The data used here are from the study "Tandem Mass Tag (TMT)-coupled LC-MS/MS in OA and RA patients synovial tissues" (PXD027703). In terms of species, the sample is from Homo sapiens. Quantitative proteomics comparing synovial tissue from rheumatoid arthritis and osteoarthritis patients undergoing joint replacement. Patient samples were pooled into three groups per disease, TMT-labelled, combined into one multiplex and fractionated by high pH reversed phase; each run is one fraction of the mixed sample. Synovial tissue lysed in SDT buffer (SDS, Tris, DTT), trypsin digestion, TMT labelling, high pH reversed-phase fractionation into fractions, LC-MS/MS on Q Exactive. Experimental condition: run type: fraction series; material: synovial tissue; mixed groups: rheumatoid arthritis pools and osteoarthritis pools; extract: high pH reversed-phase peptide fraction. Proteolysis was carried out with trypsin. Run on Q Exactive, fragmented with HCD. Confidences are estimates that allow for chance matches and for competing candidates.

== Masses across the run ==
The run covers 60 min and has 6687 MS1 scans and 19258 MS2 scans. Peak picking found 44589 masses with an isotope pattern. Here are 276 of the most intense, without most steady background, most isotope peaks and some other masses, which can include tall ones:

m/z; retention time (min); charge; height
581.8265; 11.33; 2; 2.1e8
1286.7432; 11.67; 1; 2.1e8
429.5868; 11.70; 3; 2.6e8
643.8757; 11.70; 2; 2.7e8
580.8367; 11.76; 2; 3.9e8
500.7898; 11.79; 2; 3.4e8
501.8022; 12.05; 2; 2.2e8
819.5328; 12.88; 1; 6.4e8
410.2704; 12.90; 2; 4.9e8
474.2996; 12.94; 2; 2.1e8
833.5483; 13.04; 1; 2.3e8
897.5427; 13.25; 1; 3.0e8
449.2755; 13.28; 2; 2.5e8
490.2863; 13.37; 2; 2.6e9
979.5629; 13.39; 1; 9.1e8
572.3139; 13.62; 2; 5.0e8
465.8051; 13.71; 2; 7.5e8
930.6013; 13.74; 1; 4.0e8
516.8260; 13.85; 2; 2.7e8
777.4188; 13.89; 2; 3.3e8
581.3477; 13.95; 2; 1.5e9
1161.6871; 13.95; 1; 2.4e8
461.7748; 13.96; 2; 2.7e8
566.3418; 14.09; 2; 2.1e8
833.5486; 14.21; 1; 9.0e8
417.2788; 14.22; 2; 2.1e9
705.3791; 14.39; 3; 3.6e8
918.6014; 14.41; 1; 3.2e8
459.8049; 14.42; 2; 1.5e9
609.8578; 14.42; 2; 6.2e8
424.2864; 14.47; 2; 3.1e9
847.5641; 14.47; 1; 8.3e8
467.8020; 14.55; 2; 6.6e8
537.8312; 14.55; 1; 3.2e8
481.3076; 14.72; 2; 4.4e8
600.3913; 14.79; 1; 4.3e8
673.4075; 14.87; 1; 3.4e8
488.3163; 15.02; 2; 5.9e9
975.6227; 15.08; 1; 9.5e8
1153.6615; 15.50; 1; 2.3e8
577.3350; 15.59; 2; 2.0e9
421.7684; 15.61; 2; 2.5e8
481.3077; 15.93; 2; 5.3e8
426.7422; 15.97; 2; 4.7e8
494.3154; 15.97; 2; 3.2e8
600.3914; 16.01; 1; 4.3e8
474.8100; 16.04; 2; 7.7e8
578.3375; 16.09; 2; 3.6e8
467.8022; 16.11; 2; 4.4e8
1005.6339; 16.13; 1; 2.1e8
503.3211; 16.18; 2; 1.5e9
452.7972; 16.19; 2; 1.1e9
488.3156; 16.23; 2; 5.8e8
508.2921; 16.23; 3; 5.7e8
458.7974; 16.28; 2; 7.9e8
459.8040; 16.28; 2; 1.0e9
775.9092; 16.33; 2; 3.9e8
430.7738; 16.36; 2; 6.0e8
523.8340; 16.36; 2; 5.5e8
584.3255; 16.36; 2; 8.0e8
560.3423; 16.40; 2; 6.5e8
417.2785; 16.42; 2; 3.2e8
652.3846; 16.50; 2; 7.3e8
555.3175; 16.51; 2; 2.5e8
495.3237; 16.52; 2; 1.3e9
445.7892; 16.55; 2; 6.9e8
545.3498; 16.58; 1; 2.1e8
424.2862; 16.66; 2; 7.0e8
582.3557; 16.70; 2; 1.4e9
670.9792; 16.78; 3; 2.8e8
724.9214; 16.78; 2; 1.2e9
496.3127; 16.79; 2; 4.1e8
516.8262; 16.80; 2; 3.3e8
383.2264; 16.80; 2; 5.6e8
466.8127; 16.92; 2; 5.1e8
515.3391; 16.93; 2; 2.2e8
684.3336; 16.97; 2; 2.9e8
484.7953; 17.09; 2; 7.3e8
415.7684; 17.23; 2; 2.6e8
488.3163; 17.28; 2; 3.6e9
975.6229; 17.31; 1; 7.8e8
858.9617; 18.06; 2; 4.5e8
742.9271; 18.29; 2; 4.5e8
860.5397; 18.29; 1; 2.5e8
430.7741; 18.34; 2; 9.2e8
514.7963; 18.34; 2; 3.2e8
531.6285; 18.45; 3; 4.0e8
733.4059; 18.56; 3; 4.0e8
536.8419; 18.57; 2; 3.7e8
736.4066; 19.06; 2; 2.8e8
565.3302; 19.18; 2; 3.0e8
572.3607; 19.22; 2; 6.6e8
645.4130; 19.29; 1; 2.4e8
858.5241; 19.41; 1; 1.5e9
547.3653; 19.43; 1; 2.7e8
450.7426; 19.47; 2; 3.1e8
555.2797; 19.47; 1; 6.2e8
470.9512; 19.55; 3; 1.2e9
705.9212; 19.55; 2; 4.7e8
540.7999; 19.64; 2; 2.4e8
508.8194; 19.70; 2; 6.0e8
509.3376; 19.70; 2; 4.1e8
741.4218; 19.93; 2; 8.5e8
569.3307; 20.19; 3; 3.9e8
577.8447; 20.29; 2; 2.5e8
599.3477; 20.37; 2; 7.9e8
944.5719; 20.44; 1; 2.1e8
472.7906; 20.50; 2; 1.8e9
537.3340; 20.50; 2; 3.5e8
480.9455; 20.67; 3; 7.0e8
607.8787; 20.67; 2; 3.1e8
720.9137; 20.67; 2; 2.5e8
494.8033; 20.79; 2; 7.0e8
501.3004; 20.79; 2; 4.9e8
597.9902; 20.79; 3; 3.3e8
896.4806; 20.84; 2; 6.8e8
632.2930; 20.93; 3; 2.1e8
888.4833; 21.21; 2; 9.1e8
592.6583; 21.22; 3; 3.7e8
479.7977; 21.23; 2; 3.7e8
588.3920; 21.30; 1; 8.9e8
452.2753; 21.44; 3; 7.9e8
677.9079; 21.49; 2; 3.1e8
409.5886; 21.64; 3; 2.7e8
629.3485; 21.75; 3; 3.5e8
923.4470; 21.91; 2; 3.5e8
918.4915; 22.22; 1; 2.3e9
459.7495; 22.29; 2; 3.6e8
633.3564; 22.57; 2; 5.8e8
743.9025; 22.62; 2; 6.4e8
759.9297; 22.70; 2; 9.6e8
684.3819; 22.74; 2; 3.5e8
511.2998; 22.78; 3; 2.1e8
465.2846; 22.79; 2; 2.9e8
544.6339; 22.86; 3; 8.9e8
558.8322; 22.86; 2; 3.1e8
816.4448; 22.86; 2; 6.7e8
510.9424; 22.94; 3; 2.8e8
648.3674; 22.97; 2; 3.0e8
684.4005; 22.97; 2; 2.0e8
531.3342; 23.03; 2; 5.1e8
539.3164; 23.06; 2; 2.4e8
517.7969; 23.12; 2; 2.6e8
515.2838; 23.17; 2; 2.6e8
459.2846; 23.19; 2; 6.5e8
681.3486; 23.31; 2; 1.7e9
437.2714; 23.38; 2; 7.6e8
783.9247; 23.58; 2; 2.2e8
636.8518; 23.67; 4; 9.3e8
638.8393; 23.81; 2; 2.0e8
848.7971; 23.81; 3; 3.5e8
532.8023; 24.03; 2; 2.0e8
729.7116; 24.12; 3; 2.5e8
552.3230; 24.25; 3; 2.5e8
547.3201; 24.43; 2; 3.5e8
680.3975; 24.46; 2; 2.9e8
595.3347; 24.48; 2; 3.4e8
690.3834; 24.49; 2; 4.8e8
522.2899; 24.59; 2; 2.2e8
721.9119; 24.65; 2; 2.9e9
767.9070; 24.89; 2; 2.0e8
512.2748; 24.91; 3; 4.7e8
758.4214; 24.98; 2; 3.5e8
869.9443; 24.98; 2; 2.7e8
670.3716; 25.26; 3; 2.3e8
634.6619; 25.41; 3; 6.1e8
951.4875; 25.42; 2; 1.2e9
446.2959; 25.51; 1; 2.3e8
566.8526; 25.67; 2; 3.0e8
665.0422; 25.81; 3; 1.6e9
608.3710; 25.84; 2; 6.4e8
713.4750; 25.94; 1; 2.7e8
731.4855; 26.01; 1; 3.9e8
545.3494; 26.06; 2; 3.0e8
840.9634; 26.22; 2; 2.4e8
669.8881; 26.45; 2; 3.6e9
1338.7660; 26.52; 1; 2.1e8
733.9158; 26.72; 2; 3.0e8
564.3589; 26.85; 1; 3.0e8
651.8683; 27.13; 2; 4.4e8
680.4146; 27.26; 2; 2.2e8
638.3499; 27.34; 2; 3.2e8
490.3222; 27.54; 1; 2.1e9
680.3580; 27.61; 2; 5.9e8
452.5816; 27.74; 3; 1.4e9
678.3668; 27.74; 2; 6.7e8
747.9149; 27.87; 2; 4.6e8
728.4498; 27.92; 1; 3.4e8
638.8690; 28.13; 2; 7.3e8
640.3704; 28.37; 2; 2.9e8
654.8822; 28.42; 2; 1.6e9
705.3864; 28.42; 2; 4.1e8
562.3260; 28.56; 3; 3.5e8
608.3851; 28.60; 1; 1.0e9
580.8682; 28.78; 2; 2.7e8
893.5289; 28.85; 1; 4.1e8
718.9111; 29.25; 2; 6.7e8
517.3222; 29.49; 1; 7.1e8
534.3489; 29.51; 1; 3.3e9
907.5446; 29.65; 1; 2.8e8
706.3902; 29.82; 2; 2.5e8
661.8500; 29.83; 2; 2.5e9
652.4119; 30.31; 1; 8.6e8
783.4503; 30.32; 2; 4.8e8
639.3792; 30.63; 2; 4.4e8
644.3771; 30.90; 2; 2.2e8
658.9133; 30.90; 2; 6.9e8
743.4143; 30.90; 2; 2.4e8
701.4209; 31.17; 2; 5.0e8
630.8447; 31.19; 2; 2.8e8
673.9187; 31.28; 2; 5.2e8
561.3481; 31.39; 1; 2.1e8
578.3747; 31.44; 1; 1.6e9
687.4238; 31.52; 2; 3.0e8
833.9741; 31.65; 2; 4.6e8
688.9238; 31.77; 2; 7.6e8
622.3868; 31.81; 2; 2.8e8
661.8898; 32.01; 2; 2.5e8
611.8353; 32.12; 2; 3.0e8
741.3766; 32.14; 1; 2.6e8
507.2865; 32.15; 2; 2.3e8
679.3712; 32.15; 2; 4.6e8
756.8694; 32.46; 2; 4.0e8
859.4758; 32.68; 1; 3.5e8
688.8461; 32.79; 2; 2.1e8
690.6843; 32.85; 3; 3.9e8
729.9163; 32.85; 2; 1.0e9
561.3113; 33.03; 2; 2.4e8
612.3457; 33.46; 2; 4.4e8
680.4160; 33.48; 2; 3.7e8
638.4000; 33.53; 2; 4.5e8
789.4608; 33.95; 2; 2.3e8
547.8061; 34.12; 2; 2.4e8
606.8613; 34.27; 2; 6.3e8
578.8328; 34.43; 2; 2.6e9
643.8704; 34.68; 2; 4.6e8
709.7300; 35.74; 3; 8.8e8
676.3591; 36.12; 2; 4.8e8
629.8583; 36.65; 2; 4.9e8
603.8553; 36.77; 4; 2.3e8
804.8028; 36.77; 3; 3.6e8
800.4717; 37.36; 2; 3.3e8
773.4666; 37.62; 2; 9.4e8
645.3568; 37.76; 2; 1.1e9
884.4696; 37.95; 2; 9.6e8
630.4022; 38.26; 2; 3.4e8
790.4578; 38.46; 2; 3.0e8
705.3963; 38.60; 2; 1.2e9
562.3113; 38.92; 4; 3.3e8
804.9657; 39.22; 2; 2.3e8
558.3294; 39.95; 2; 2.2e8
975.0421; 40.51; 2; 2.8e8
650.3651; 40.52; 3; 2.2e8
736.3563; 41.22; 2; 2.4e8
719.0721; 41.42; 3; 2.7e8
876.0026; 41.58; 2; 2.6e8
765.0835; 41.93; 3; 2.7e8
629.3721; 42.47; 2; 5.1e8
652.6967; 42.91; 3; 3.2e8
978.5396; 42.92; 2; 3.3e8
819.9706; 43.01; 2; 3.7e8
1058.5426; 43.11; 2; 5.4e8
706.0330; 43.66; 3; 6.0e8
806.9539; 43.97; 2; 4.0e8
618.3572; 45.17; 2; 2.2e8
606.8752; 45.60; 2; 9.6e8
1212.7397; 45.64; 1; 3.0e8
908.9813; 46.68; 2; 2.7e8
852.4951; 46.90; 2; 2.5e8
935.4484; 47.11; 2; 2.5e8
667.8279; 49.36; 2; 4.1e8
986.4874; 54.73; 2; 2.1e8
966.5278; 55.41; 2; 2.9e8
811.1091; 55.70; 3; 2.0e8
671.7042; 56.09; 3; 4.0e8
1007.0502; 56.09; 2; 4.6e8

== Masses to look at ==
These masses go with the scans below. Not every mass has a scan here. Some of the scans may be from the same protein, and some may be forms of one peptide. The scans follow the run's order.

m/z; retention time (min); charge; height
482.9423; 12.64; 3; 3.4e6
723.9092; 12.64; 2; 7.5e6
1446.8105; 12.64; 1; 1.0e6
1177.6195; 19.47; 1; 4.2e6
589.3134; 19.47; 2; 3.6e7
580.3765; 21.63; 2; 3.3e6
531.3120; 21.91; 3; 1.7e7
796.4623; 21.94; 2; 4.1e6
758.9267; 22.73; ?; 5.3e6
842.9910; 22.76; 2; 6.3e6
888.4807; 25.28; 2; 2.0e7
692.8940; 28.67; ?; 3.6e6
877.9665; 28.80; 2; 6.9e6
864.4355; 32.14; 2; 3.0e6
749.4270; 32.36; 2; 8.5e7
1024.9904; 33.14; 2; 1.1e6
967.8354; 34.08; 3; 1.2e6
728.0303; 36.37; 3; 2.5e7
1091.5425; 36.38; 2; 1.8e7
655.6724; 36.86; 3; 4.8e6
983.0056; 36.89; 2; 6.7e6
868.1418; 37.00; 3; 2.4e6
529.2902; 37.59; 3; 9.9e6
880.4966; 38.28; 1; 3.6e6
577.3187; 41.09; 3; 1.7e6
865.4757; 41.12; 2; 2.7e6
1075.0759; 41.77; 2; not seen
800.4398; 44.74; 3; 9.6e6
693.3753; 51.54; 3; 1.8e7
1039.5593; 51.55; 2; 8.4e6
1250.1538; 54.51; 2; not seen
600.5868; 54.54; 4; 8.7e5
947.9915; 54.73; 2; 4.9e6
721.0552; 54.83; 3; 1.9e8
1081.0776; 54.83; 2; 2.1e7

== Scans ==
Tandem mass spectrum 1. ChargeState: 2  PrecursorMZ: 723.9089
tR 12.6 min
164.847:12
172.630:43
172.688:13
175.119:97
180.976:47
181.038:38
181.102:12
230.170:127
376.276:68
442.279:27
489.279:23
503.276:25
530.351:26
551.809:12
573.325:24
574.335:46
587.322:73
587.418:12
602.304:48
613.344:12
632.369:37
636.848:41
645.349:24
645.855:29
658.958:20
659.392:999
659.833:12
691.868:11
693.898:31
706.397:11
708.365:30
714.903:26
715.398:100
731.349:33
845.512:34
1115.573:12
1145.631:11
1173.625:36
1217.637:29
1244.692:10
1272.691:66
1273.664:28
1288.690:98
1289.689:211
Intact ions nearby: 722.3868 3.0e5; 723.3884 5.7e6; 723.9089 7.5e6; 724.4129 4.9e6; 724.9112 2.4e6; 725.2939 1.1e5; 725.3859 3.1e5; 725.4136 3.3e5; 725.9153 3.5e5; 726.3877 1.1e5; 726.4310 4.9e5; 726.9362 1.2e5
ID: (tmt)-K(tmt)EEC(cam)PAVR
Confidence in the match: secure, 99%
Also possible: nothing close
Fragment matches:
* 175.119 = y_1 +R
* 442.279 = y_4 +PAV
* 602.304 = y_5 +C(cam)
* 731.349 = y_6 +E
* 587.418 = b_1 +(tmt)-K(tmt)
* 845.512 = b_3 +EE
* 503.276 = b_4²⁺ +C(cam)
* 551.809 = b_5²⁺ +P
* 1173.625 = b_6 +A
* 587.322 = b_6²⁺
* 1272.691 = b_7 +V
* 636.848 = b_7²⁺
* 1145.631 = a_6
* 714.903 = prec-H2O²⁺
* 715.398 = prec-NH3²⁺
* 230.170 = whole tag

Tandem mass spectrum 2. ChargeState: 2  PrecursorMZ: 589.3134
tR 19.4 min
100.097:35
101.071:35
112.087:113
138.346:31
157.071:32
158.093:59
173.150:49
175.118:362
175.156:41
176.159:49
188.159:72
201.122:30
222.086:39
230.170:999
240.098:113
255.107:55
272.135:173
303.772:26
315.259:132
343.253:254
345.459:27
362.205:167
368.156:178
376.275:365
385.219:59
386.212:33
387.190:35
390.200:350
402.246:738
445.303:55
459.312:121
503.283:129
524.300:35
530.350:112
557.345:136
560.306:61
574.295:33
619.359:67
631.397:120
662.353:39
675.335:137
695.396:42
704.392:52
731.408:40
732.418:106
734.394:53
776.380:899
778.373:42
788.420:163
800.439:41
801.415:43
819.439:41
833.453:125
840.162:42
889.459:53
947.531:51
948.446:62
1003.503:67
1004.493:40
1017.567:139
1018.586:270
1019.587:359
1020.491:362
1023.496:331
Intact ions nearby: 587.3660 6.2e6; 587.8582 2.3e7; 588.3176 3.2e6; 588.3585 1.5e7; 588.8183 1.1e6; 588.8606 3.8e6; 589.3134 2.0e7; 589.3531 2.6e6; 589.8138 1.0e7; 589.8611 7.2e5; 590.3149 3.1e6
ID: (tmt)-C(cam)IGTDLNR
Confidence in the match: secure, 98%
Also possible: nothing close
Fragment matches:
* 175.118 = y_1 +R
* 402.246 = y_3 +LN
* 675.335 = y_6 +GTD
* 788.420 = y_7 +I
* 390.200 = b_1 +(tmt)-C(cam)
* 503.283 = b_2 +I
* 560.306 = b_3 +G
* 776.380 = b_5 +TD
* 889.459 = b_6 +L
* 1003.503 = b_7 +N
* 158.093 = y_1-NH3
* 272.135 = y_2-NH3
* 385.219 = y_3-NH3
* 362.205 = a_1
* 112.087 = imm R-NH3
* 230.170 = whole tag

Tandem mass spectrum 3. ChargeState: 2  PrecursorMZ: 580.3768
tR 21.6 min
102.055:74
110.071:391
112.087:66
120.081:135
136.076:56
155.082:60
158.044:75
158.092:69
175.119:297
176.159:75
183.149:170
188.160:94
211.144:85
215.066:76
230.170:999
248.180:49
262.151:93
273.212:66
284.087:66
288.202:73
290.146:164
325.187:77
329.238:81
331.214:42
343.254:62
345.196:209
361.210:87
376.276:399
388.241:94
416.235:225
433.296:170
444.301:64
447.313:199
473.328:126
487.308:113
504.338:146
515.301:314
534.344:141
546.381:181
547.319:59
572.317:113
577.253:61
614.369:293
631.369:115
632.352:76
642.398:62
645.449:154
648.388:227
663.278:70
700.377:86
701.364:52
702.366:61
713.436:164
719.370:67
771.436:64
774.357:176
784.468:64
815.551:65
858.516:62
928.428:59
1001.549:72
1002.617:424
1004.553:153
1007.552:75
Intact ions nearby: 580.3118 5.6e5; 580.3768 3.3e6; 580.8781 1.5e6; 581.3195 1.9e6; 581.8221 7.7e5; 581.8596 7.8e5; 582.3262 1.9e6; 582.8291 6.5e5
ID: (tmt)-DAVVVAK(tmt)
Confidence in the match: secure, 99%
Also possible: nothing close
Fragment matches:
* 376.276 = y_1 +K(tmt)
* 447.313 = y_2 +A
* 546.381 = y_3 +V
* 645.449 = y_4 +V
* 815.551 = y_6 +AV
* 345.196 = b_1 +(tmt)-D
* 416.235 = b_2 +A
* 515.301 = b_3 +V
* 614.369 = b_4 +V
* 713.436 = b_5 +V
* 784.468 = b_6 +A
* 388.241 = a_2
* 487.308 = a_3
* 230.170 = whole tag

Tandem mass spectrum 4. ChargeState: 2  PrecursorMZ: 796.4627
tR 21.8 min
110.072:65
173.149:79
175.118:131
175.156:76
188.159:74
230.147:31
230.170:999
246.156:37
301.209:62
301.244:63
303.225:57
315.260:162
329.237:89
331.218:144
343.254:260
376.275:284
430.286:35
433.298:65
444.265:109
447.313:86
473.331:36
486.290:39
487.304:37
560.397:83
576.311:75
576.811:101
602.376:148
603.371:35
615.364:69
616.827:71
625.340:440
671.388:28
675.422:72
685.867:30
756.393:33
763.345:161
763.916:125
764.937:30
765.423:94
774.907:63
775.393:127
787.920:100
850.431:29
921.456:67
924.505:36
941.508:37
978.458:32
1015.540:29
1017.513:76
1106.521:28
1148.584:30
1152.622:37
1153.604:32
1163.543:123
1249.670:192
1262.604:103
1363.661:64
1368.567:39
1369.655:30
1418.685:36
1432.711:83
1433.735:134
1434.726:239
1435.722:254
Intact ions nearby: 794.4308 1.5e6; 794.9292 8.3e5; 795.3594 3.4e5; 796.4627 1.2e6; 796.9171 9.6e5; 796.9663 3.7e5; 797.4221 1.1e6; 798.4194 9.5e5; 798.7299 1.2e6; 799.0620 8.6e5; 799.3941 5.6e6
ID: (tmt)-LPPNHEDLAK(tmt)
Confidence in the match: secure, 99%
Also possible: nothing close
Fragment matches:
* 376.275 = y_1 +K(tmt)
* 447.313 = y_2 +A
* 560.397 = y_3 +L
* 675.422 = y_4 +D
* 1152.622 = y_8
* 576.811 = y_8²⁺
* 1249.670 = y_9 +P
* 625.340 = y_9²⁺
* 343.254 = b_1 +(tmt)-L
* 430.286 = y_2-NH3
* 924.505 = y_6-NH3
* 616.827 = y_9-NH3²⁺
* 315.260 = a_1
* 110.072 = imm H
* 230.170 = whole tag
Looks chimeric with: (tmt)-TVGQC(cam)LETTAQR, 2+, precursor 796.91. Ions: y_1 175.118, b_3 487.304, y_5 576.311, b_4 615.364, b_5 775.393, y_9 1106.521, y_10 1163.543

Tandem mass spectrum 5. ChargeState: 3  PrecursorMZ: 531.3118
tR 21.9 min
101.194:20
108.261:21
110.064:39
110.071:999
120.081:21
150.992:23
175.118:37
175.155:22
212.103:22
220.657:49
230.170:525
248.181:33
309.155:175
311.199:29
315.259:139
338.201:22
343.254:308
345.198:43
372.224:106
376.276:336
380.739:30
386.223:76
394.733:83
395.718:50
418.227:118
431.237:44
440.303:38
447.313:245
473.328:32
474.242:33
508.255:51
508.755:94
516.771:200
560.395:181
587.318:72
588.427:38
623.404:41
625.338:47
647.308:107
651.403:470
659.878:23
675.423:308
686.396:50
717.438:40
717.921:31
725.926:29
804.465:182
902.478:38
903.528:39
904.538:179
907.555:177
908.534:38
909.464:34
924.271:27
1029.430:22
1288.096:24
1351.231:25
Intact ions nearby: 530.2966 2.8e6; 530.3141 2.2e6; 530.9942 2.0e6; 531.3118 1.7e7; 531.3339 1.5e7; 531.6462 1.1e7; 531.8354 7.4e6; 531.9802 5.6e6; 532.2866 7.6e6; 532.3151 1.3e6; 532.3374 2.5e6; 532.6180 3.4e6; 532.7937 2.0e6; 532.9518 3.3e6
The same neutral mass as scan 4, in a different charge state and at about the same time. Shared peaks include that scan's b_1, y_1, y_2, y_3, y_4 and y_9²⁺.
ID: (tmt)-LPPNHEDLAK(tmt)
Confidence in the match: secure, 99%
Also possible: nothing close
Fragment matches:
* 376.276 = y_1 +K(tmt)
* 447.313 = y_2 +A
* 560.395 = y_3 +L
* 675.423 = y_4 +D
* 804.465 = y_5 +E
* 625.338 = y_9²⁺
* 343.254 = b_1 +(tmt)-L
* 440.303 = b_2 +P
* 651.403 = b_4 +PN
* 394.733 = b_5²⁺ +H
* 516.771 = b_7²⁺ +ED
* 386.223 = b_5-NH3²⁺
* 508.255 = b_7-NH3²⁺
* 315.259 = a_1
* 623.404 = a_4
* 212.103 = internal PN
* 309.155 = internal PPN
* 110.071 = imm H
* 230.170 = whole tag

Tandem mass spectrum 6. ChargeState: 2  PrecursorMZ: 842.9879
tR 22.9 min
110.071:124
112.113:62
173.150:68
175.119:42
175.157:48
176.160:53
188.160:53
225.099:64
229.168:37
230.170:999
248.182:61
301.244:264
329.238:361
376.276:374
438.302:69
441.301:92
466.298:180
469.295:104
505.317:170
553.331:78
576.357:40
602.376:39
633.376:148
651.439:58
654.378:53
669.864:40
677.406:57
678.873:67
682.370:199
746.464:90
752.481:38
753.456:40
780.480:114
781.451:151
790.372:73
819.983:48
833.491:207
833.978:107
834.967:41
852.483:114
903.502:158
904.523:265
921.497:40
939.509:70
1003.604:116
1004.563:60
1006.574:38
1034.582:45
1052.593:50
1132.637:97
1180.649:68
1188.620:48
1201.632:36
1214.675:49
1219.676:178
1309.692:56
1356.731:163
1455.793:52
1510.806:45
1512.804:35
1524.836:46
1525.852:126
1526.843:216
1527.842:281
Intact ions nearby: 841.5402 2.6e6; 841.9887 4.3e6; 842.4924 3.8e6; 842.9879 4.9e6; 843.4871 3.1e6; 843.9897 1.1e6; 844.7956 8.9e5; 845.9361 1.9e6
ID: (tmt)-VHSEVASLQEK(tmt)
Confidence in the match: secure, 99%
Also possible: nothing close
Fragment matches:
* 376.276 = y_1 +K(tmt)
* 505.317 = y_2 +E
* 633.376 = y_3 +Q
* 746.464 = y_4 +L
* 833.491 = y_5 +S
* 904.523 = y_6 +A
* 1003.604 = y_7 +V
* 1132.637 = y_8 +E
* 1219.676 = y_9 +S
* 1356.731 = y_10 +H
* 678.873 = y_10²⁺
* 329.238 = b_1 +(tmt)-V
* 466.298 = b_2 +H
* 553.331 = b_3 +S
* 682.370 = b_4 +E
* 781.451 = b_5 +V
* 852.483 = b_6 +A
* 939.509 = b_7 +S
* 1052.593 = b_8 +L
* 1180.649 = b_9 +Q
* 1309.692 = b_10 +E
* 669.864 = y_10-H2O²⁺
* 921.497 = b_7-H2O
* 1034.582 = b_8-H2O
* 301.244 = a_1
* 438.302 = a_2
* 654.378 = a_4
* 833.978 = prec-H2O²⁺
* 225.099 = internal HS
* 110.071 = imm H
* 230.170 = whole tag

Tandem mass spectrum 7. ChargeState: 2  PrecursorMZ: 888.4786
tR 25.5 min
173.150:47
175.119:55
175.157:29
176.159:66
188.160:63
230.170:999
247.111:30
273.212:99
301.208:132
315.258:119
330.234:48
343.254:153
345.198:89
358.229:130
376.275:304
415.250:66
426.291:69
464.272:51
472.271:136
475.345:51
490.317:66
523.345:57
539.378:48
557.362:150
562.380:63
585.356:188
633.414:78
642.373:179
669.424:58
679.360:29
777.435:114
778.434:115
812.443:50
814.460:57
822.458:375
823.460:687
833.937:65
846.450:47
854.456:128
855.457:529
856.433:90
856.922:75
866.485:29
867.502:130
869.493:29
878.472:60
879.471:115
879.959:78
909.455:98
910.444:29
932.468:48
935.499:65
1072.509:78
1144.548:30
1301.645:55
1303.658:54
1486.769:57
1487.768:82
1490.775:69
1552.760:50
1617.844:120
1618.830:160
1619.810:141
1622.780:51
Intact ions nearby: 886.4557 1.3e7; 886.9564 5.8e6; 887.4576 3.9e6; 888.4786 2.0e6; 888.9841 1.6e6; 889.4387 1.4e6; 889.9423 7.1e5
ID: (tmt)-AYGGTTEYAASVK(tmt)
Confidence in the match: secure, 99%
Also possible: nothing close
Fragment matches:
* 376.275 = y_1 +K(tmt)
* 475.345 = y_2 +V
* 562.380 = y_3 +S
* 633.414 = y_4 +A
* 867.502 = y_6 +YA
* 301.208 = b_1 +(tmt)-A
* 464.272 = b_2 +Y
* 679.360 = b_5 +GGT
* 909.455 = b_7 +TE
* 1072.509 = b_8 +Y
* 1301.645 = b_11 +AAS
* 273.212 = a_1
* 879.471 = prec-H2O²⁺
* 879.959 = prec-NH3²⁺
* 230.170 = whole tag

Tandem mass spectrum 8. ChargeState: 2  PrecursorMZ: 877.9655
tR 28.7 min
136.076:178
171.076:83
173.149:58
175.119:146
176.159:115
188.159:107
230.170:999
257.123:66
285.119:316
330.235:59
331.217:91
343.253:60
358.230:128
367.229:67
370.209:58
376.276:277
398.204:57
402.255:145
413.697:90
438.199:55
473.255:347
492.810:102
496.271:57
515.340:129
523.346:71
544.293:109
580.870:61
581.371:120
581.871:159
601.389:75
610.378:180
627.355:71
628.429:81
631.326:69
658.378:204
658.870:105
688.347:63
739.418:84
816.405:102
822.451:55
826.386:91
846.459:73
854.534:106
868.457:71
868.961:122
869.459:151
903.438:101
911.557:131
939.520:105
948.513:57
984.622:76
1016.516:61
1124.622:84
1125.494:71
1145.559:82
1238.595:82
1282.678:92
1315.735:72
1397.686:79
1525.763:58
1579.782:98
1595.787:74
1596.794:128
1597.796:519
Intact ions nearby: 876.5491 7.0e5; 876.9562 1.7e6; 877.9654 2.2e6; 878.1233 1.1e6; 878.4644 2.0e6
ID: (tmt)-QDASGQSLESFK(tmt)
Confidence in the match: secure, 99%
Also possible: nothing close
Fragment matches:
* 376.276 = y_1 +K(tmt)
* 523.346 = y_2 +F
* 610.378 = y_3 +S
* 739.418 = y_4 +E
* 939.520 = y_6 +SL
* 1124.622 = y_8 +GQ
* 1282.678 = y_10 +AS
* 358.230 = b_1 +(tmt)-Q
* 473.255 = b_2 +D
* 544.293 = b_3 +A
* 631.326 = b_4 +S
* 688.347 = b_5 +G
* 816.405 = b_6 +Q
* 903.438 = b_7 +S
* 1016.516 = b_8 +L
* 1145.559 = b_9 +E
* 330.235 = a_1
* 868.961 = prec-H2O²⁺
* 869.459 = prec-NH3²⁺
* 230.170 = whole tag

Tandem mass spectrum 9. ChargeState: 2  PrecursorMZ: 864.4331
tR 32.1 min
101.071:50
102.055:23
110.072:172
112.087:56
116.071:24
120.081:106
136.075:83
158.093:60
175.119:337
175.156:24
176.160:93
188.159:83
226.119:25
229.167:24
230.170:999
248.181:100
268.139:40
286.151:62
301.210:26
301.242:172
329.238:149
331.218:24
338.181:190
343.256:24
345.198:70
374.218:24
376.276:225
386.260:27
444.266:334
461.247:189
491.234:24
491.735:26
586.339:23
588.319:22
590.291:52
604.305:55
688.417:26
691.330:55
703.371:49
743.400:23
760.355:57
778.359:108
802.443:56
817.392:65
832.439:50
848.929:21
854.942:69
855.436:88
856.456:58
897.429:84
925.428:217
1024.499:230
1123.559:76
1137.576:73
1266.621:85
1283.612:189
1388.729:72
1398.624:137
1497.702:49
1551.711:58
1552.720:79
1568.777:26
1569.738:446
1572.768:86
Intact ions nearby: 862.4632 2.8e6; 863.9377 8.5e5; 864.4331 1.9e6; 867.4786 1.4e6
ID: (tmt)-VDC(cam)SSFVIESAQR via the M+1 peak
Confidence in the match: secure, 99%
Also possible: nothing close
Fragment matches:
* 175.119 = y_1 +R
* 374.218 = y_3 +AQ
* 461.247 = y_4 +S
* 590.291 = y_5 +E
* 703.371 = y_6 +I
* 802.443 = y_7 +V
* 1283.612 = y_11
* 1398.624 = y_12 +D
* 329.238 = b_1 +(tmt)-V
* 444.266 = b_2 +D
* 604.305 = b_3 +C(cam)
* 691.330 = b_4 +S
* 778.359 = b_5 +S
* 925.428 = b_6 +F
* 1024.499 = b_7 +V
* 1137.576 = b_8 +I
* 1266.621 = b_9 +E
* 158.093 = y_1-NH3
* 286.151 = y_2-NH3
* 760.355 = b_5-H2O
* 301.242 = a_1
* 897.429 = a_6
* 101.071 = imm Q
* 102.055 = imm E
* 112.087 = imm R-NH3
* 120.081 = imm F
* 230.170 = whole tag

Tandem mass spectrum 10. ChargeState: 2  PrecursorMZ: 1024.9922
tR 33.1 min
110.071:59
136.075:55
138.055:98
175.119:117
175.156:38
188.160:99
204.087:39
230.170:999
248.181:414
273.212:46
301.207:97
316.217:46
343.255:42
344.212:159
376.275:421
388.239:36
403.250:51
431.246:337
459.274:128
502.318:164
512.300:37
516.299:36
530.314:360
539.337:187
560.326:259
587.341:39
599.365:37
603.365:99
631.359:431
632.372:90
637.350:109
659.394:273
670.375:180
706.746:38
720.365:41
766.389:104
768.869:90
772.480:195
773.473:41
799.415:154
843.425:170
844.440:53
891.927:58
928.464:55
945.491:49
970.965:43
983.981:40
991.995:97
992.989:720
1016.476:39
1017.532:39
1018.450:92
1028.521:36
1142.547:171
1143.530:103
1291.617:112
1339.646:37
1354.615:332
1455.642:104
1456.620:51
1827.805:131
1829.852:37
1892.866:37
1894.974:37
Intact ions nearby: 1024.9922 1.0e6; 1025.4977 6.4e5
ID: (tmt)-NSVTPDM(ox)MEEMYK(tmt)
Confidence in the match: uncertain, 60%
Also possible: (tmt)-NSVTPDMM(ox)EEMYK(tmt) [outside chance, 35%]
Fragment matches (top candidate):
* 376.275 = y_1 +K(tmt)
* 539.337 = y_2 +Y
* 670.375 = y_3 +M
* 799.415 = y_4 +E
* 928.464 = y_5 +E
* 344.212 = b_1 +(tmt)-N
* 431.246 = b_2 +S
* 530.314 = b_3 +V
* 631.359 = b_4 +T
* 843.425 = b_6 +PD
* 1354.615 = y_9-CH4SO
* 512.300 = b_3-H2O
* 316.217 = a_1
* 403.250 = a_2
* 502.318 = a_3
* 603.365 = a_4
* 992.989 = prec-CH4SO²⁺
* 1016.476 = prec-NH3²⁺
* 136.075 = imm Y
* 230.170 = whole tag

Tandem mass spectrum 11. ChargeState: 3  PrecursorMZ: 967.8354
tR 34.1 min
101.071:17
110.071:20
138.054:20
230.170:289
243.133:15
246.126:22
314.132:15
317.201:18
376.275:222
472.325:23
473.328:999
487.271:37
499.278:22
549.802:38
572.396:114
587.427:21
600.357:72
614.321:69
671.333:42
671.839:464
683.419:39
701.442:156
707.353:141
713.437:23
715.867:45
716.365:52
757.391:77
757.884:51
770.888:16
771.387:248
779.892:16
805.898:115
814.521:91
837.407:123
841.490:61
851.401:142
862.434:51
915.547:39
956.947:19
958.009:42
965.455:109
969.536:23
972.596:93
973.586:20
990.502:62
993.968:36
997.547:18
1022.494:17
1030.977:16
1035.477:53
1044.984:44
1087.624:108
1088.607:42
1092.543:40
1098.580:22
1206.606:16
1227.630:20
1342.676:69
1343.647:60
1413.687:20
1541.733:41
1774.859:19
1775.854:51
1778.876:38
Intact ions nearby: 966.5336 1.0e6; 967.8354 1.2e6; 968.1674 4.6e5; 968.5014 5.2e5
ID: (tmt)-K(tmt)C(cam)SYTEDAQC(cam)IDGTIEVPK(tmt)
Confidence in the match: secure, 99%
Also possible: nothing close
Fragment matches:
* 376.275 = y_1 +K(tmt)
* 473.328 = y_2 +P
* 572.396 = y_3 +V
* 701.442 = y_4 +E
* 814.521 = y_5 +I
* 972.596 = y_7 +GT
* 1087.624 = y_8 +D
* 587.427 = b_1 +(tmt)-K(tmt)
* 997.547 = b_4 +C(cam)SY
* 499.278 = b_4²⁺
* 1098.580 = b_5 +T
* 549.802 = b_5²⁺
* 1227.630 = b_6 +E
* 614.321 = b_6²⁺
* 1342.676 = b_7 +D
* 671.839 = b_7²⁺
* 1413.687 = b_8 +A
* 707.353 = b_8²⁺
* 771.387 = b_9²⁺ +Q
* 851.401 = b_10²⁺ +C(cam)
* 965.455 = b_12²⁺ +ID
* 993.968 = b_13²⁺ +G
* 683.419 = y_4-H2O
* 956.947 = b_12-NH3²⁺
* 1035.477 = b_14-H2O²⁺
* 243.133 = internal IE
* 101.071 = imm Q
* 230.170 = whole tag

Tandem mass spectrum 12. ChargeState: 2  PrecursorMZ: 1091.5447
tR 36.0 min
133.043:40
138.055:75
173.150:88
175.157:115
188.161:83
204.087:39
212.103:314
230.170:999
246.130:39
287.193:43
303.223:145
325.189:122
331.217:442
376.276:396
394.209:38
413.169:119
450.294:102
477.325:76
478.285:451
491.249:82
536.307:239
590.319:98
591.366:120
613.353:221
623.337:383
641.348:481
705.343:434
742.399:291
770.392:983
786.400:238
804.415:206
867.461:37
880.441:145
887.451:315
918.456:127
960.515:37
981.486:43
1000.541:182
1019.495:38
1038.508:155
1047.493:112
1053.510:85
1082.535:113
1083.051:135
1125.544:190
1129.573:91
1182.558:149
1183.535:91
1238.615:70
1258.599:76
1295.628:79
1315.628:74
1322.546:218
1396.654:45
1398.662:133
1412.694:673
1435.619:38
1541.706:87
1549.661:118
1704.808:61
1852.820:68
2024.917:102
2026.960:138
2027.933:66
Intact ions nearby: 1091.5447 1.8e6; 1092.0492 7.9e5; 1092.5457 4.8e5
ID: (tmt)-TFYEPGEEITYSC(cam)K(tmt)
Confidence in the match: secure, 99%
Also possible: nothing close
Fragment matches:
* 376.276 = y_1 +K(tmt)
* 536.307 = y_2 +C(cam)
* 623.337 = y_3 +S
* 786.400 = y_4 +Y
* 887.451 = y_5 +T
* 1000.541 = y_6 +I
* 1129.573 = y_7 +E
* 1258.599 = y_8 +E
* 1315.628 = y_9 +G
* 1412.694 = y_10 +P
* 1704.808 = y_12 +YE
* 331.217 = b_1 +(tmt)-T
* 478.285 = b_2 +F
* 641.348 = b_3 +Y
* 770.392 = b_4 +E
* 1053.510 = b_7 +PGE
* 1182.558 = b_8 +E
* 1295.628 = b_9 +I
* 303.223 = a_1
* 450.294 = a_2
* 613.353 = a_3
* 742.399 = a_4
* 1082.535 = prec-H2O²⁺
* 413.169 = internal EPGE
* 133.043 = imm C(cam)
* 230.170 = whole tag

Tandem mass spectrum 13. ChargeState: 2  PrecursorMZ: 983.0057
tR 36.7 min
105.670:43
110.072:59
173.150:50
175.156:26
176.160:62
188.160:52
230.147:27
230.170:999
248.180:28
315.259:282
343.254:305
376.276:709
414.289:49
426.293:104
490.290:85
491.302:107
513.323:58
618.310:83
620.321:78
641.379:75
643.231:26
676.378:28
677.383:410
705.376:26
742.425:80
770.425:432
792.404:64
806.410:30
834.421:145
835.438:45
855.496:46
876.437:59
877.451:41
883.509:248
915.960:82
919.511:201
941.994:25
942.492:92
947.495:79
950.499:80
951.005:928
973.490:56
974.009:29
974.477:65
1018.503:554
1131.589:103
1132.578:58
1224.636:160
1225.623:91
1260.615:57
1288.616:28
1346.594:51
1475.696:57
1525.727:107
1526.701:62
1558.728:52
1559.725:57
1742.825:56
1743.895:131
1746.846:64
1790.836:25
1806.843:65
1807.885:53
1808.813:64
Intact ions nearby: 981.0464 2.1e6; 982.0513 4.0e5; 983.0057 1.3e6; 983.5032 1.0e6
ID: (tmt)-LM(ox)SQELPEDWDK(tmt)
Confidence in the match: secure, 99%
Also possible: nothing close
Fragment matches:
* 376.276 = y_1 +K(tmt)
* 491.302 = y_2 +D
* 677.383 = y_3 +W
* 792.404 = y_4 +D
* 1018.503 = y_6 +PE
* 1131.589 = y_7 +L
* 1260.615 = y_8 +E
* 1475.696 = y_10 +SQ
* 343.254 = b_1 +(tmt)-L
* 490.290 = b_2 +M(ox)
* 705.376 = b_4 +SQ
* 834.421 = b_5 +E
* 947.495 = b_6 +L
* 1288.616 = b_9 +PED
* 426.293 = b_2-CH4SO
* 513.323 = b_3-CH4SO
* 641.379 = b_4-CH4SO
* 770.425 = b_5-CH4SO
* 883.509 = b_6-CH4SO
* 1224.636 = b_9-CH4SO
* 1525.727 = b_11-CH4SO
* 315.259 = a_1
* 919.511 = a_6
* 951.005 = prec-CH4SO²⁺
* 974.009 = prec-H2O²⁺
* 974.477 = prec-NH3²⁺
* 643.231 = internal PEDWD
* 230.170 = whole tag

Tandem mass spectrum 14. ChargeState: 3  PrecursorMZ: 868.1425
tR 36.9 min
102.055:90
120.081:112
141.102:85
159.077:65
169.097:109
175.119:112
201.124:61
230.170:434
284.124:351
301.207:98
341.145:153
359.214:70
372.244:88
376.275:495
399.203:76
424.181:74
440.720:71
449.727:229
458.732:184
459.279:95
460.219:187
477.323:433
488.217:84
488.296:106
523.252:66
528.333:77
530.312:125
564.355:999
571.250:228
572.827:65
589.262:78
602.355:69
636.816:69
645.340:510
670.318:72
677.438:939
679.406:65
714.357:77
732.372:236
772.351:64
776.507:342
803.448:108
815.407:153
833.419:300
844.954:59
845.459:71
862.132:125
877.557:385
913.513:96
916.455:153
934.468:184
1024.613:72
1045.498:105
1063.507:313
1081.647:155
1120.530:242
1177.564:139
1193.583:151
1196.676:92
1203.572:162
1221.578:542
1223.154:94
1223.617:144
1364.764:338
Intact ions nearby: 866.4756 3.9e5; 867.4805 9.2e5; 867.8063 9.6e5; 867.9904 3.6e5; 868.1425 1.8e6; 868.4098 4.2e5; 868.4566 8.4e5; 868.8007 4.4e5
ID: none found

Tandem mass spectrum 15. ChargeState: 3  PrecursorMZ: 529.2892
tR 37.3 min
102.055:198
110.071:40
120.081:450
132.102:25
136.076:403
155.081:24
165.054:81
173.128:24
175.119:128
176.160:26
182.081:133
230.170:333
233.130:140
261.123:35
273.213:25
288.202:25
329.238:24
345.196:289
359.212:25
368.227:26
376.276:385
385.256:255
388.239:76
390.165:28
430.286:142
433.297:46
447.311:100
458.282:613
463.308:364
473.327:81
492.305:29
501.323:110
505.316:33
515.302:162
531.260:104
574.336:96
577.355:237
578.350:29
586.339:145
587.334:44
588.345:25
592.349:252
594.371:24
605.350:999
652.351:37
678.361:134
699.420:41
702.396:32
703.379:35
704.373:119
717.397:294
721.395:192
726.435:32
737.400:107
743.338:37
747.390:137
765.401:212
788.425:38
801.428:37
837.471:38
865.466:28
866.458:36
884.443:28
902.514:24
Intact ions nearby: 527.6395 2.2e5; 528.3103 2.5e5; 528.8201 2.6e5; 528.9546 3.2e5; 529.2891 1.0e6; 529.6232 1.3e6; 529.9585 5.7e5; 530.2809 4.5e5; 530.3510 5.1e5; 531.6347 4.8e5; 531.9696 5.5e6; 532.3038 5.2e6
ID: (tmt)-DLFPYEESK(tmt)
Confidence in the match: secure, 99%
Also possible: nothing close
Fragment matches:
* 376.276 = y_1 +K(tmt)
* 463.308 = y_2 +S
* 592.349 = y_3 +E
* 721.395 = y_4 +E
* 345.196 = b_1 +(tmt)-D
* 458.282 = b_2 +L
* 605.350 = b_3 +F
* 702.396 = b_4 +P
* 865.466 = b_5 +Y
* 574.336 = y_3-H2O
* 703.379 = y_4-H2O
* 704.373 = y_4-NH3
* 587.334 = b_3-H2O
* 430.286 = a_2
* 577.355 = a_3
* 837.471 = a_5
* 233.130 = internal PY-CO
* 261.123 = internal PY
* 390.165 = internal PYE
* 102.055 = imm E
* 120.081 = imm F
* 136.076 = imm Y
* 230.170 = whole tag

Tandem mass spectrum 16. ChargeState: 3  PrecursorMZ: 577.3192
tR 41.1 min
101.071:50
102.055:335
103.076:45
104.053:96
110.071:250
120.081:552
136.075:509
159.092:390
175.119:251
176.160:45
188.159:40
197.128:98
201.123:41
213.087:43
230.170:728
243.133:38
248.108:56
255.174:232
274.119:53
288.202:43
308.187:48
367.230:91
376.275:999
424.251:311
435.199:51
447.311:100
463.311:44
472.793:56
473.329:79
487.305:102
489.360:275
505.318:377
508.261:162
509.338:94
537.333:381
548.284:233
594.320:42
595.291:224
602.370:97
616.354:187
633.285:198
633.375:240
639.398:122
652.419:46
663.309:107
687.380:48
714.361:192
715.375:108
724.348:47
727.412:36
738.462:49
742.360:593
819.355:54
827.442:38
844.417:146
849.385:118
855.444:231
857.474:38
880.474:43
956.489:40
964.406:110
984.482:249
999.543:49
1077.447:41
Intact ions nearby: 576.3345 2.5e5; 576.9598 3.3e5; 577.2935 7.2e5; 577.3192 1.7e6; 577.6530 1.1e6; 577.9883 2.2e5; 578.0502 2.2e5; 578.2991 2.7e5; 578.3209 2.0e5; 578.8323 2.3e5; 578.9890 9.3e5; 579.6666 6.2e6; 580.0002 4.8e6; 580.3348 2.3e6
ID: (tmt)-YDSFIELQEK(tmt)
Confidence in the match: secure, 99%
Also possible: nothing close
Fragment matches:
* 376.275 = y_1 +K(tmt)
* 505.318 = y_2 +E
* 633.375 = y_3 +Q
* 508.261 = b_2 +(tmt)-YD
* 595.291 = b_3 +S
* 742.360 = b_4 +F
* 855.444 = b_5 +I
* 984.482 = b_6 +E
* 487.305 = y_2-H2O
* 616.354 = y_3-NH3
* 308.187 = y_3-H2O²⁺
* 724.348 = b_4-H2O
* 714.361 = a_4
* 956.489 = a_6
* 243.133 = internal IE
* 101.071 = imm Q
* 102.055 = imm E
* 120.081 = imm F
* 136.075 = imm Y
* 230.170 = whole tag
Looks chimeric with: (tmt)-HGIVEDWDLMER, 3+, precursor 576.96. Ions: y_1 175.119, b_2 424.251, y_3 435.199, b_3 537.333, y_4 548.284, y_5 663.309, y_6 849.385, b_6 880.474

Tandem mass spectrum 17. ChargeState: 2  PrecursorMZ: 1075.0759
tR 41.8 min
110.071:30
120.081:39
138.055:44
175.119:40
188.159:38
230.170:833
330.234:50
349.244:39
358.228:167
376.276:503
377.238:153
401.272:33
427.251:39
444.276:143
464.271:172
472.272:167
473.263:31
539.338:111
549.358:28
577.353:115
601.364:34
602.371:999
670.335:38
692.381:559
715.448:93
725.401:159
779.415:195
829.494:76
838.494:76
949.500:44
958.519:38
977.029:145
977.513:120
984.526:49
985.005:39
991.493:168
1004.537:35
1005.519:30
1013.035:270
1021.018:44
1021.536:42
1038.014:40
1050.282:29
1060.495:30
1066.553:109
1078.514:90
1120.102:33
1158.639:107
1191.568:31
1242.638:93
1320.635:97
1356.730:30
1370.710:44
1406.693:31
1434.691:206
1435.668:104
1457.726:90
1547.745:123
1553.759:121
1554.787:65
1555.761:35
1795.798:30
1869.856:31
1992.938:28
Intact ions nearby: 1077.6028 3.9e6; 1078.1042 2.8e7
ID: (tmt)-FSIDSPDSLENIPEK(tmt)
Confidence in the match: secure, 99%
Also possible: nothing close
Fragment matches:
* 376.276 = y_1 +K(tmt)
* 602.371 = y_3 +PE
* 715.448 = y_4 +I
* 829.494 = y_5 +N
* 1158.639 = y_8 +SLE
* 1370.710 = y_10 +PD
* 377.238 = b_1 +(tmt)-F
* 464.271 = b_2 +S
* 577.353 = b_3 +I
* 692.381 = b_4 +D
* 779.415 = b_5 +S
* 991.493 = b_7 +PD
* 1078.514 = b_8 +S
* 1320.635 = b_10 +LE
* 1434.691 = b_11 +N
* 1554.787 = y_12-H2O
* 1555.761 = y_12-NH3
* 1060.495 = b_8-H2O
* 349.244 = a_1
* 549.358 = a_3
* 1406.693 = a_11
* 1066.553 = prec-NH3²⁺
* 120.081 = imm F
* 230.170 = whole tag

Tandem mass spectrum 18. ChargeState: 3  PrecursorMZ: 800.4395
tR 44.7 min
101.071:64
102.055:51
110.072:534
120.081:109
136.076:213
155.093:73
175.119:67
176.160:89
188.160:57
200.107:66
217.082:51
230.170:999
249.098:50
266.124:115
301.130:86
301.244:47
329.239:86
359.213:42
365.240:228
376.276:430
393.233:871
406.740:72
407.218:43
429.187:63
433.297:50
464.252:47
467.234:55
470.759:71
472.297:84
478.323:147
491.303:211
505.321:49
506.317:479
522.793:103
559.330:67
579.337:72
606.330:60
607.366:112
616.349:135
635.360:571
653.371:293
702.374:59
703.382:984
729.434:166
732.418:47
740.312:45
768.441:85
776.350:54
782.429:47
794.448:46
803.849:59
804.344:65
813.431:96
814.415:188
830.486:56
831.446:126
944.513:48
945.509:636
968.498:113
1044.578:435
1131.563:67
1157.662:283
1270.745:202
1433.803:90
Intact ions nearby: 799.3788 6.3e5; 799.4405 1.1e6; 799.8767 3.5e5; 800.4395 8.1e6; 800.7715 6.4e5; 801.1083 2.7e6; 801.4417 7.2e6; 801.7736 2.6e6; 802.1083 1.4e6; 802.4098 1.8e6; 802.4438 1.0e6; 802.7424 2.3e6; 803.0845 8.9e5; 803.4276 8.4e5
ID: (tmt)-VTEGLVDVILYHQPDDK(tmt)
Confidence in the match: probable, 90%
Also possible: nothing close
Fragment matches:
* 376.276 = y_1 +K(tmt)
* 491.303 = y_2 +D
* 606.330 = y_3 +D
* 703.382 = y_4 +P
* 831.446 = y_5 +Q
* 968.498 = y_6 +H
* 1131.563 = y_7 +Y
* 329.239 = b_1 +(tmt)-V
* 559.330 = b_3 +TE
* 616.349 = b_4 +G
* 729.434 = b_5 +L
* 813.431 = y_5-H2O
* 814.415 = y_5-NH3
* 407.218 = y_5-H2O²⁺
* 301.244 = a_1
* 794.448 = prec-H2O³⁺
* 429.187 = internal YHQ
* 101.071 = imm Q
* 102.055 = imm E
* 110.072 = imm H
* 136.076 = imm Y
* 230.170 = whole tag

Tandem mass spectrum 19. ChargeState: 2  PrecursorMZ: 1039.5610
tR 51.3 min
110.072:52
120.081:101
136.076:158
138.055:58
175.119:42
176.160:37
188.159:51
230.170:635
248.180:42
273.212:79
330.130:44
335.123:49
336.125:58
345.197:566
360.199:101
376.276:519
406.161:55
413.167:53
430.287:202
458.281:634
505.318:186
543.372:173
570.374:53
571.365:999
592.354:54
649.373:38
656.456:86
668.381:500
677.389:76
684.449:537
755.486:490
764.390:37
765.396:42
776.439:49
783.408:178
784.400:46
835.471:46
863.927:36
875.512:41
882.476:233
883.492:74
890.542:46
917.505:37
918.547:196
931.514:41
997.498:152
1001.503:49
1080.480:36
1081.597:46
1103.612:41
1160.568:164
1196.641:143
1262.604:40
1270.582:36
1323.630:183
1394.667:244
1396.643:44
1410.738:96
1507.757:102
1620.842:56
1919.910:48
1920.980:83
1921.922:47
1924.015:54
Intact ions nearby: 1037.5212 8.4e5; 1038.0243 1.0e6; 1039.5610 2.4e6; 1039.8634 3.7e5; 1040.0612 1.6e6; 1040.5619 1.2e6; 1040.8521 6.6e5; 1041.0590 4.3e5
ID: (tmt)-DLLIAYYDVDYEK(tmt)
Confidence in the match: secure, 99%
Also possible: nothing close
Fragment matches:
* 376.276 = y_1 +K(tmt)
* 505.318 = y_2 +E
* 668.381 = y_3 +Y
* 783.408 = y_4 +D
* 882.476 = y_5 +V
* 997.498 = y_6 +D
* 1160.568 = y_7 +Y
* 1323.630 = y_8 +Y
* 1394.667 = y_9 +A
* 1507.757 = y_10 +I
* 1620.842 = y_11 +L
* 345.197 = b_1 +(tmt)-D
* 458.281 = b_2 +L
* 571.365 = b_3 +L
* 684.449 = b_4 +I
* 755.486 = b_5 +A
* 918.547 = b_6 +Y
* 1196.641 = b_8 +YD
* 1410.738 = b_10 +VD
* 765.396 = y_4-H2O
* 430.287 = a_2
* 543.372 = a_3
* 656.456 = a_4
* 330.130 = internal DVD
* 136.076 = imm Y
* 230.170 = whole tag

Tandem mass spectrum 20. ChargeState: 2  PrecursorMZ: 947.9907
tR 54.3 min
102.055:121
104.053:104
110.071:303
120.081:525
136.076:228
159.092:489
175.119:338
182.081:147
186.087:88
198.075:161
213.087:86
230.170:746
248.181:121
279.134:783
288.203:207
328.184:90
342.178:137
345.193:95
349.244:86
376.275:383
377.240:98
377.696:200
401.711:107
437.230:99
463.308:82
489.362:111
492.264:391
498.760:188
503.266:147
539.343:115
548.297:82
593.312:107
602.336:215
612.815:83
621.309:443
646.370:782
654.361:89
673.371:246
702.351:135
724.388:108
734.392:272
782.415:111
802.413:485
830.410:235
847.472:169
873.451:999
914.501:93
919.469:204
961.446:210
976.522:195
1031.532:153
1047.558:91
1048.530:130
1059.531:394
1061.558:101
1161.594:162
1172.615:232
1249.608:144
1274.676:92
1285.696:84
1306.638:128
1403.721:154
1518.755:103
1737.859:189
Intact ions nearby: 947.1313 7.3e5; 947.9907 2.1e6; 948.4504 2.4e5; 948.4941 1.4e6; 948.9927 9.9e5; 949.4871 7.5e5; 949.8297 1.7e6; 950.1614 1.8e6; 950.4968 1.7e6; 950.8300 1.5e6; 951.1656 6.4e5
ID: (tmt)-FDEILEASDGIMVAR
Confidence in the match: secure, 99%
Also possible: nothing close
Fragment matches:
* 175.119 = y_1 +R
* 646.370 = y_6
* 919.469 = y_9 +ASD
* 1161.594 = y_11 +LE
* 1274.676 = y_12 +I
* 1403.721 = y_13 +E
* 1518.755 = y_14 +D
* 377.240 = b_1 +(tmt)-F
* 492.264 = b_2 +D
* 621.309 = b_3 +E
* 734.392 = b_4 +I
* 847.472 = b_5 +L
* 976.522 = b_6 +E
* 1047.558 = b_7 +A
* 1249.608 = b_9 +SD
* 1306.638 = b_10 +G
* 830.410 = y_8-H2O
* 349.244 = a_1
* 593.312 = a_3
* 102.055 = imm E
* 104.053 = imm M
* 120.081 = imm F
* 230.170 = whole tag

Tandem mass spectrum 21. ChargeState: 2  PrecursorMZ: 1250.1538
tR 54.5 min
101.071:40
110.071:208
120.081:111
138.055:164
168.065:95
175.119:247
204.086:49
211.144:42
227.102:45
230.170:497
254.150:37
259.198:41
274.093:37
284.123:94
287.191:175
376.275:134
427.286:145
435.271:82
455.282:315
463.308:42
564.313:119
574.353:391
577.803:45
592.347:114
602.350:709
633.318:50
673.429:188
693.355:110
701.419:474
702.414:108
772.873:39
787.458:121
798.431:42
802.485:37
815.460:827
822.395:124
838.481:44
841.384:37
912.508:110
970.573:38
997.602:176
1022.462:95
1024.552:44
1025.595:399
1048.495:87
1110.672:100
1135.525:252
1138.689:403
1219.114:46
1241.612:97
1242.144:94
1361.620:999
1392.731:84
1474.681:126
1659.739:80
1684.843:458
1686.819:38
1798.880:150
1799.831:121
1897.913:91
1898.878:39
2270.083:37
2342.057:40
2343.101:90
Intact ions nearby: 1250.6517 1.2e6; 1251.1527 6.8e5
ID: (tmt)-GPAFVNPLIPESPEEEELFR
Confidence in the match: secure, 99%
Also possible: nothing close
Fragment matches:
* 175.119 = y_1 +R
* 435.271 = y_3 +LF
* 564.313 = y_4 +E
* 693.355 = y_5 +E
* 822.395 = y_6 +E
* 1048.495 = y_8 +PE
* 1135.525 = y_9 +S
* 1361.620 = y_11 +PE
* 1684.843 = y_14 +PLI
* 1798.880 = y_15 +N
* 287.191 = b_1 +(tmt)-G
* 455.282 = b_3 +PA
* 602.350 = b_4 +F
* 701.419 = b_5 +V
* 815.460 = b_6 +N
* 912.508 = b_7 +P
* 1025.595 = b_8 +L
* 1138.689 = b_9 +I
* 798.431 = b_6-NH3
* 259.198 = a_1
* 427.286 = a_3
* 574.353 = a_4
* 997.602 = a_8
* 211.144 = internal PL
* 227.102 = internal PE
* 120.081 = imm F
* 230.170 = whole tag

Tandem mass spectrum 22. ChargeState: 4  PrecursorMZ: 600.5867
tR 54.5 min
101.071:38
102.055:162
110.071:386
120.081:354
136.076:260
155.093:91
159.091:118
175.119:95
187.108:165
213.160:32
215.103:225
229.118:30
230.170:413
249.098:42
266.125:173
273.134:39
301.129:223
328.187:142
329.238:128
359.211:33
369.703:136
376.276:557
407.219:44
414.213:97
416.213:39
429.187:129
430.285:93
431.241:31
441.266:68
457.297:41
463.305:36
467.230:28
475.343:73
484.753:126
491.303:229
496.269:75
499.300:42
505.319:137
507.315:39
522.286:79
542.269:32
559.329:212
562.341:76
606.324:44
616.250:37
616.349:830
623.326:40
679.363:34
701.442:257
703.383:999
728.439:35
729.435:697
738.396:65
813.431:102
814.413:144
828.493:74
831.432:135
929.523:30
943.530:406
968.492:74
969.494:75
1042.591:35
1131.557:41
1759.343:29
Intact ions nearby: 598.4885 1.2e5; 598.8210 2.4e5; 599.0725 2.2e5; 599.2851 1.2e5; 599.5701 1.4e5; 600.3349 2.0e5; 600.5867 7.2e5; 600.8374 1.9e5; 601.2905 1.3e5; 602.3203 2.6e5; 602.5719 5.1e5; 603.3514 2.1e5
The same neutral mass as scan 18, at another charge, but 10 min later. Shared peaks include scan 18's b_5, y_1, y_2, y_3, y_4, y_5, y_6 and y_7.
ID: (tmt)-VTEGLVDVILYHQPDDK(tmt)
Confidence in the match: secure, 99%
Also possible: nothing close
Fragment matches:
* 376.276 = y_1 +K(tmt)
* 491.303 = y_2 +D
* 606.324 = y_3 +D
* 703.383 = y_4 +P
* 831.432 = y_5 +Q
* 968.492 = y_6 +H
* 484.753 = y_6²⁺
* 1131.557 = y_7 +Y
* 679.363 = y_9²⁺ +IL
* 329.238 = b_1 +(tmt)-V
* 430.285 = b_2 +T
* 559.329 = b_3 +E
* 616.349 = b_4 +G
* 729.435 = b_5 +L
* 828.493 = b_6 +V
* 943.530 = b_7 +D
* 1042.591 = b_8 +V
* 813.431 = y_5-H2O
* 814.413 = y_5-NH3
* 407.219 = y_5-H2O²⁺
* 701.442 = a_5
* 187.108 = internal VD-CO
* 213.160 = internal LV
* 215.103 = internal VD
* 266.125 = internal HQ
* 273.134 = internal YH-CO
* 301.129 = internal YH
* 328.187 = internal LVD
* 414.213 = internal LYH
* 429.187 = internal YHQ
* 441.266 = internal DVIL
* 542.269 = internal LYHQ
* 101.071 = imm Q
* 102.055 = imm E
* 110.071 = imm H
* 136.076 = imm Y
* 230.170 = whole tag
* 969.494 = y_6 isotope

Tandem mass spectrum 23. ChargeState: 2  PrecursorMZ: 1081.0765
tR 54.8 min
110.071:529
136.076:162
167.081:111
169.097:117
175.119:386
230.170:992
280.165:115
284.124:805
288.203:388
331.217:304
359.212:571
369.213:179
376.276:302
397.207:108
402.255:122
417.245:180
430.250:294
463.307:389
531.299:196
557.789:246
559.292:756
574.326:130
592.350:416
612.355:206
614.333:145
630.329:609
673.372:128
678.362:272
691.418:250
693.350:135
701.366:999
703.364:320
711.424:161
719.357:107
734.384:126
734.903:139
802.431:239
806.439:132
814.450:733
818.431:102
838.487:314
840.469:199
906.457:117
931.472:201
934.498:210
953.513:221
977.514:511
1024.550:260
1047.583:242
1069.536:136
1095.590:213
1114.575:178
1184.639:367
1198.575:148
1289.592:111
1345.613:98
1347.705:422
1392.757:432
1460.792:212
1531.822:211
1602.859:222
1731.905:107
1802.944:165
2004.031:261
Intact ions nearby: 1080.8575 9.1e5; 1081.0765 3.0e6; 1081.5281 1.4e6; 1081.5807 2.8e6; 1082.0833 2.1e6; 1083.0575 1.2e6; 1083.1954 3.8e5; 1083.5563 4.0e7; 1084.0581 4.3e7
ID: (tmt)-EAEAAIYHLQLFEELR
Confidence in the match: secure, 99%
Also possible: nothing close
Fragment matches:
* 175.119 = y_1 +R
* 288.203 = y_2 +L
* 417.245 = y_3 +E
* 693.350 = y_5 +FE
* 806.439 = y_6 +L
* 934.498 = y_7 +Q
* 1047.583 = y_8 +L
* 1184.639 = y_9 +H
* 1347.705 = y_10 +Y
* 1460.792 = y_11 +I
* 1531.822 = y_12 +A
* 1602.859 = y_13 +A
* 1731.905 = y_14 +E
* 1802.944 = y_15 +A
* 359.212 = b_1 +(tmt)-E
* 430.250 = b_2 +A
* 559.292 = b_3 +E
* 630.329 = b_4 +A
* 701.366 = b_5 +A
* 814.450 = b_6 +I
* 977.514 = b_7 +Y
* 1114.575 = b_8 +H
* 557.789 = b_8²⁺
* 614.333 = b_9²⁺ +L
* 678.362 = b_10²⁺ +Q
* 734.903 = b_11²⁺ +L
* 331.217 = a_1
* 402.255 = a_2
* 531.299 = a_3
* 673.372 = a_5
* 110.071 = imm H
* 136.076 = imm Y
* 230.170 = whole tag

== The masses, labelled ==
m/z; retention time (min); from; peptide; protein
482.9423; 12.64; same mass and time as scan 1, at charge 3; (tmt)-K(tmt)EEC(cam)PAVR; P4HB
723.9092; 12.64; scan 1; (tmt)-K(tmt)EEC(cam)PAVR; P4HB
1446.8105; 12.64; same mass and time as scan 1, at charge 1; (tmt)-K(tmt)EEC(cam)PAVR; P4HB
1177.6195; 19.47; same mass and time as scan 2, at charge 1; (tmt)-C(cam)IGTDLNR; CPA3 (or a close relative)
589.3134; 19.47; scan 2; (tmt)-C(cam)IGTDLNR; CPA3 (or a close relative)
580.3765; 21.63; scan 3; (tmt)-DAVVVAK(tmt); MYBPC2
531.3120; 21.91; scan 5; (tmt)-LPPNHEDLAK(tmt); CPA3
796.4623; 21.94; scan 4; (tmt)-LPPNHEDLAK(tmt); CPA3
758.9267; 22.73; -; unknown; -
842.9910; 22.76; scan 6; (tmt)-VHSEVASLQEK(tmt); ACOT9
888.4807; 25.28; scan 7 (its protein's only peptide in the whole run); (tmt)-AYGGTTEYAASVK(tmt); IGHV3-49 (rests on one peptide)
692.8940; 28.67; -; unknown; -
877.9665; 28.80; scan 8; (tmt)-QDASGQSLESFK(tmt); MYBPC2
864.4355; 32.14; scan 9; (tmt)-VDC(cam)SSFVIESAQR via the M+1 peak; MYBPC2
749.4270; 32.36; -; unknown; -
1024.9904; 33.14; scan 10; (tmt)-NSVTPDM(ox)MEEMYK(tmt) (site uncertain); RPL5
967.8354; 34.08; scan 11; (tmt)-K(tmt)C(cam)SYTEDAQC(cam)IDGTIEVPK(tmt); APOH
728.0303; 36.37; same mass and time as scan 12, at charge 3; (tmt)-TFYEPGEEITYSC(cam)K(tmt); APOH
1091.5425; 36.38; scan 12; (tmt)-TFYEPGEEITYSC(cam)K(tmt); APOH
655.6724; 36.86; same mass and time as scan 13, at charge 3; (tmt)-LM(ox)SQELPEDWDK(tmt); P4HB
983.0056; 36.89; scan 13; (tmt)-LM(ox)SQELPEDWDK(tmt); P4HB
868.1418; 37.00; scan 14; unknown; -
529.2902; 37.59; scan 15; (tmt)-DLFPYEESK(tmt); HDGF
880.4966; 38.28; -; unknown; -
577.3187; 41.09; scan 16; (tmt)-YDSFIELQEK(tmt); FARSB
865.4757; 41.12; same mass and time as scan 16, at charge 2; (tmt)-YDSFIELQEK(tmt); FARSB
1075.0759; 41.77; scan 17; (tmt)-FSIDSPDSLENIPEK(tmt); RHOA (or a close relative)
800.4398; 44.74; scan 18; (tmt)-VTEGLVDVILYHQPDDK(tmt); HNRNPR
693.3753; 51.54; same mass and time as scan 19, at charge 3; (tmt)-DLLIAYYDVDYEK(tmt); PDIA3
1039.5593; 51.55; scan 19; (tmt)-DLLIAYYDVDYEK(tmt); PDIA3
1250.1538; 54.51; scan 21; (tmt)-GPAFVNPLIPESPEEEELFR; ACOT9
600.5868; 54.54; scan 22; (tmt)-VTEGLVDVILYHQPDDK(tmt); HNRNPR
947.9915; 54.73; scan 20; (tmt)-FDEILEASDGIMVAR; PKM
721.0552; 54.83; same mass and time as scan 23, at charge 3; (tmt)-EAEAAIYHLQLFEELR; PKM
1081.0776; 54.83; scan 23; (tmt)-EAEAAIYHLQLFEELR; PKM

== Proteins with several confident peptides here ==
- Scans 1 and 13: 2 peptides of Protein disulfide-isomerase (P4HB, P07237). These scans cover residues 309-316 and 355-366 of its 508 residues.
- Scans 2, 4 and 5: 2 peptides of Mast cell carboxypeptidase A (CPA3, P15088). These scans cover residues 245-252 and 320-329 of its 417 residues. 1 of the peptides could also come from a close relative.
- Scans 3, 8 and 9: 3 peptides of Myosin-binding protein C, fast-type (MYBPC2, Q14324). These scans cover residues 68-74, 158-169 and 598-610 of its 1141 residues.
- Scans 6 and 21: 2 peptides of Acyl-coenzyme A thioesterase 9, mitochondrial (ACOT9, Q9Y305). These scans cover residues 212-231 and 373-383 of its 439 residues.
- Scans 11 and 12: 2 peptides of Beta-2-glycoprotein 1 (APOH, P02749). These scans cover residues 39-52 and 306-324 of its 345 residues.
- Scans 20 and 23: 2 peptides of Pyruvate kinase PKM (PKM, P14618). These scans cover residues 280-294 and 384-399 of its 531 residues.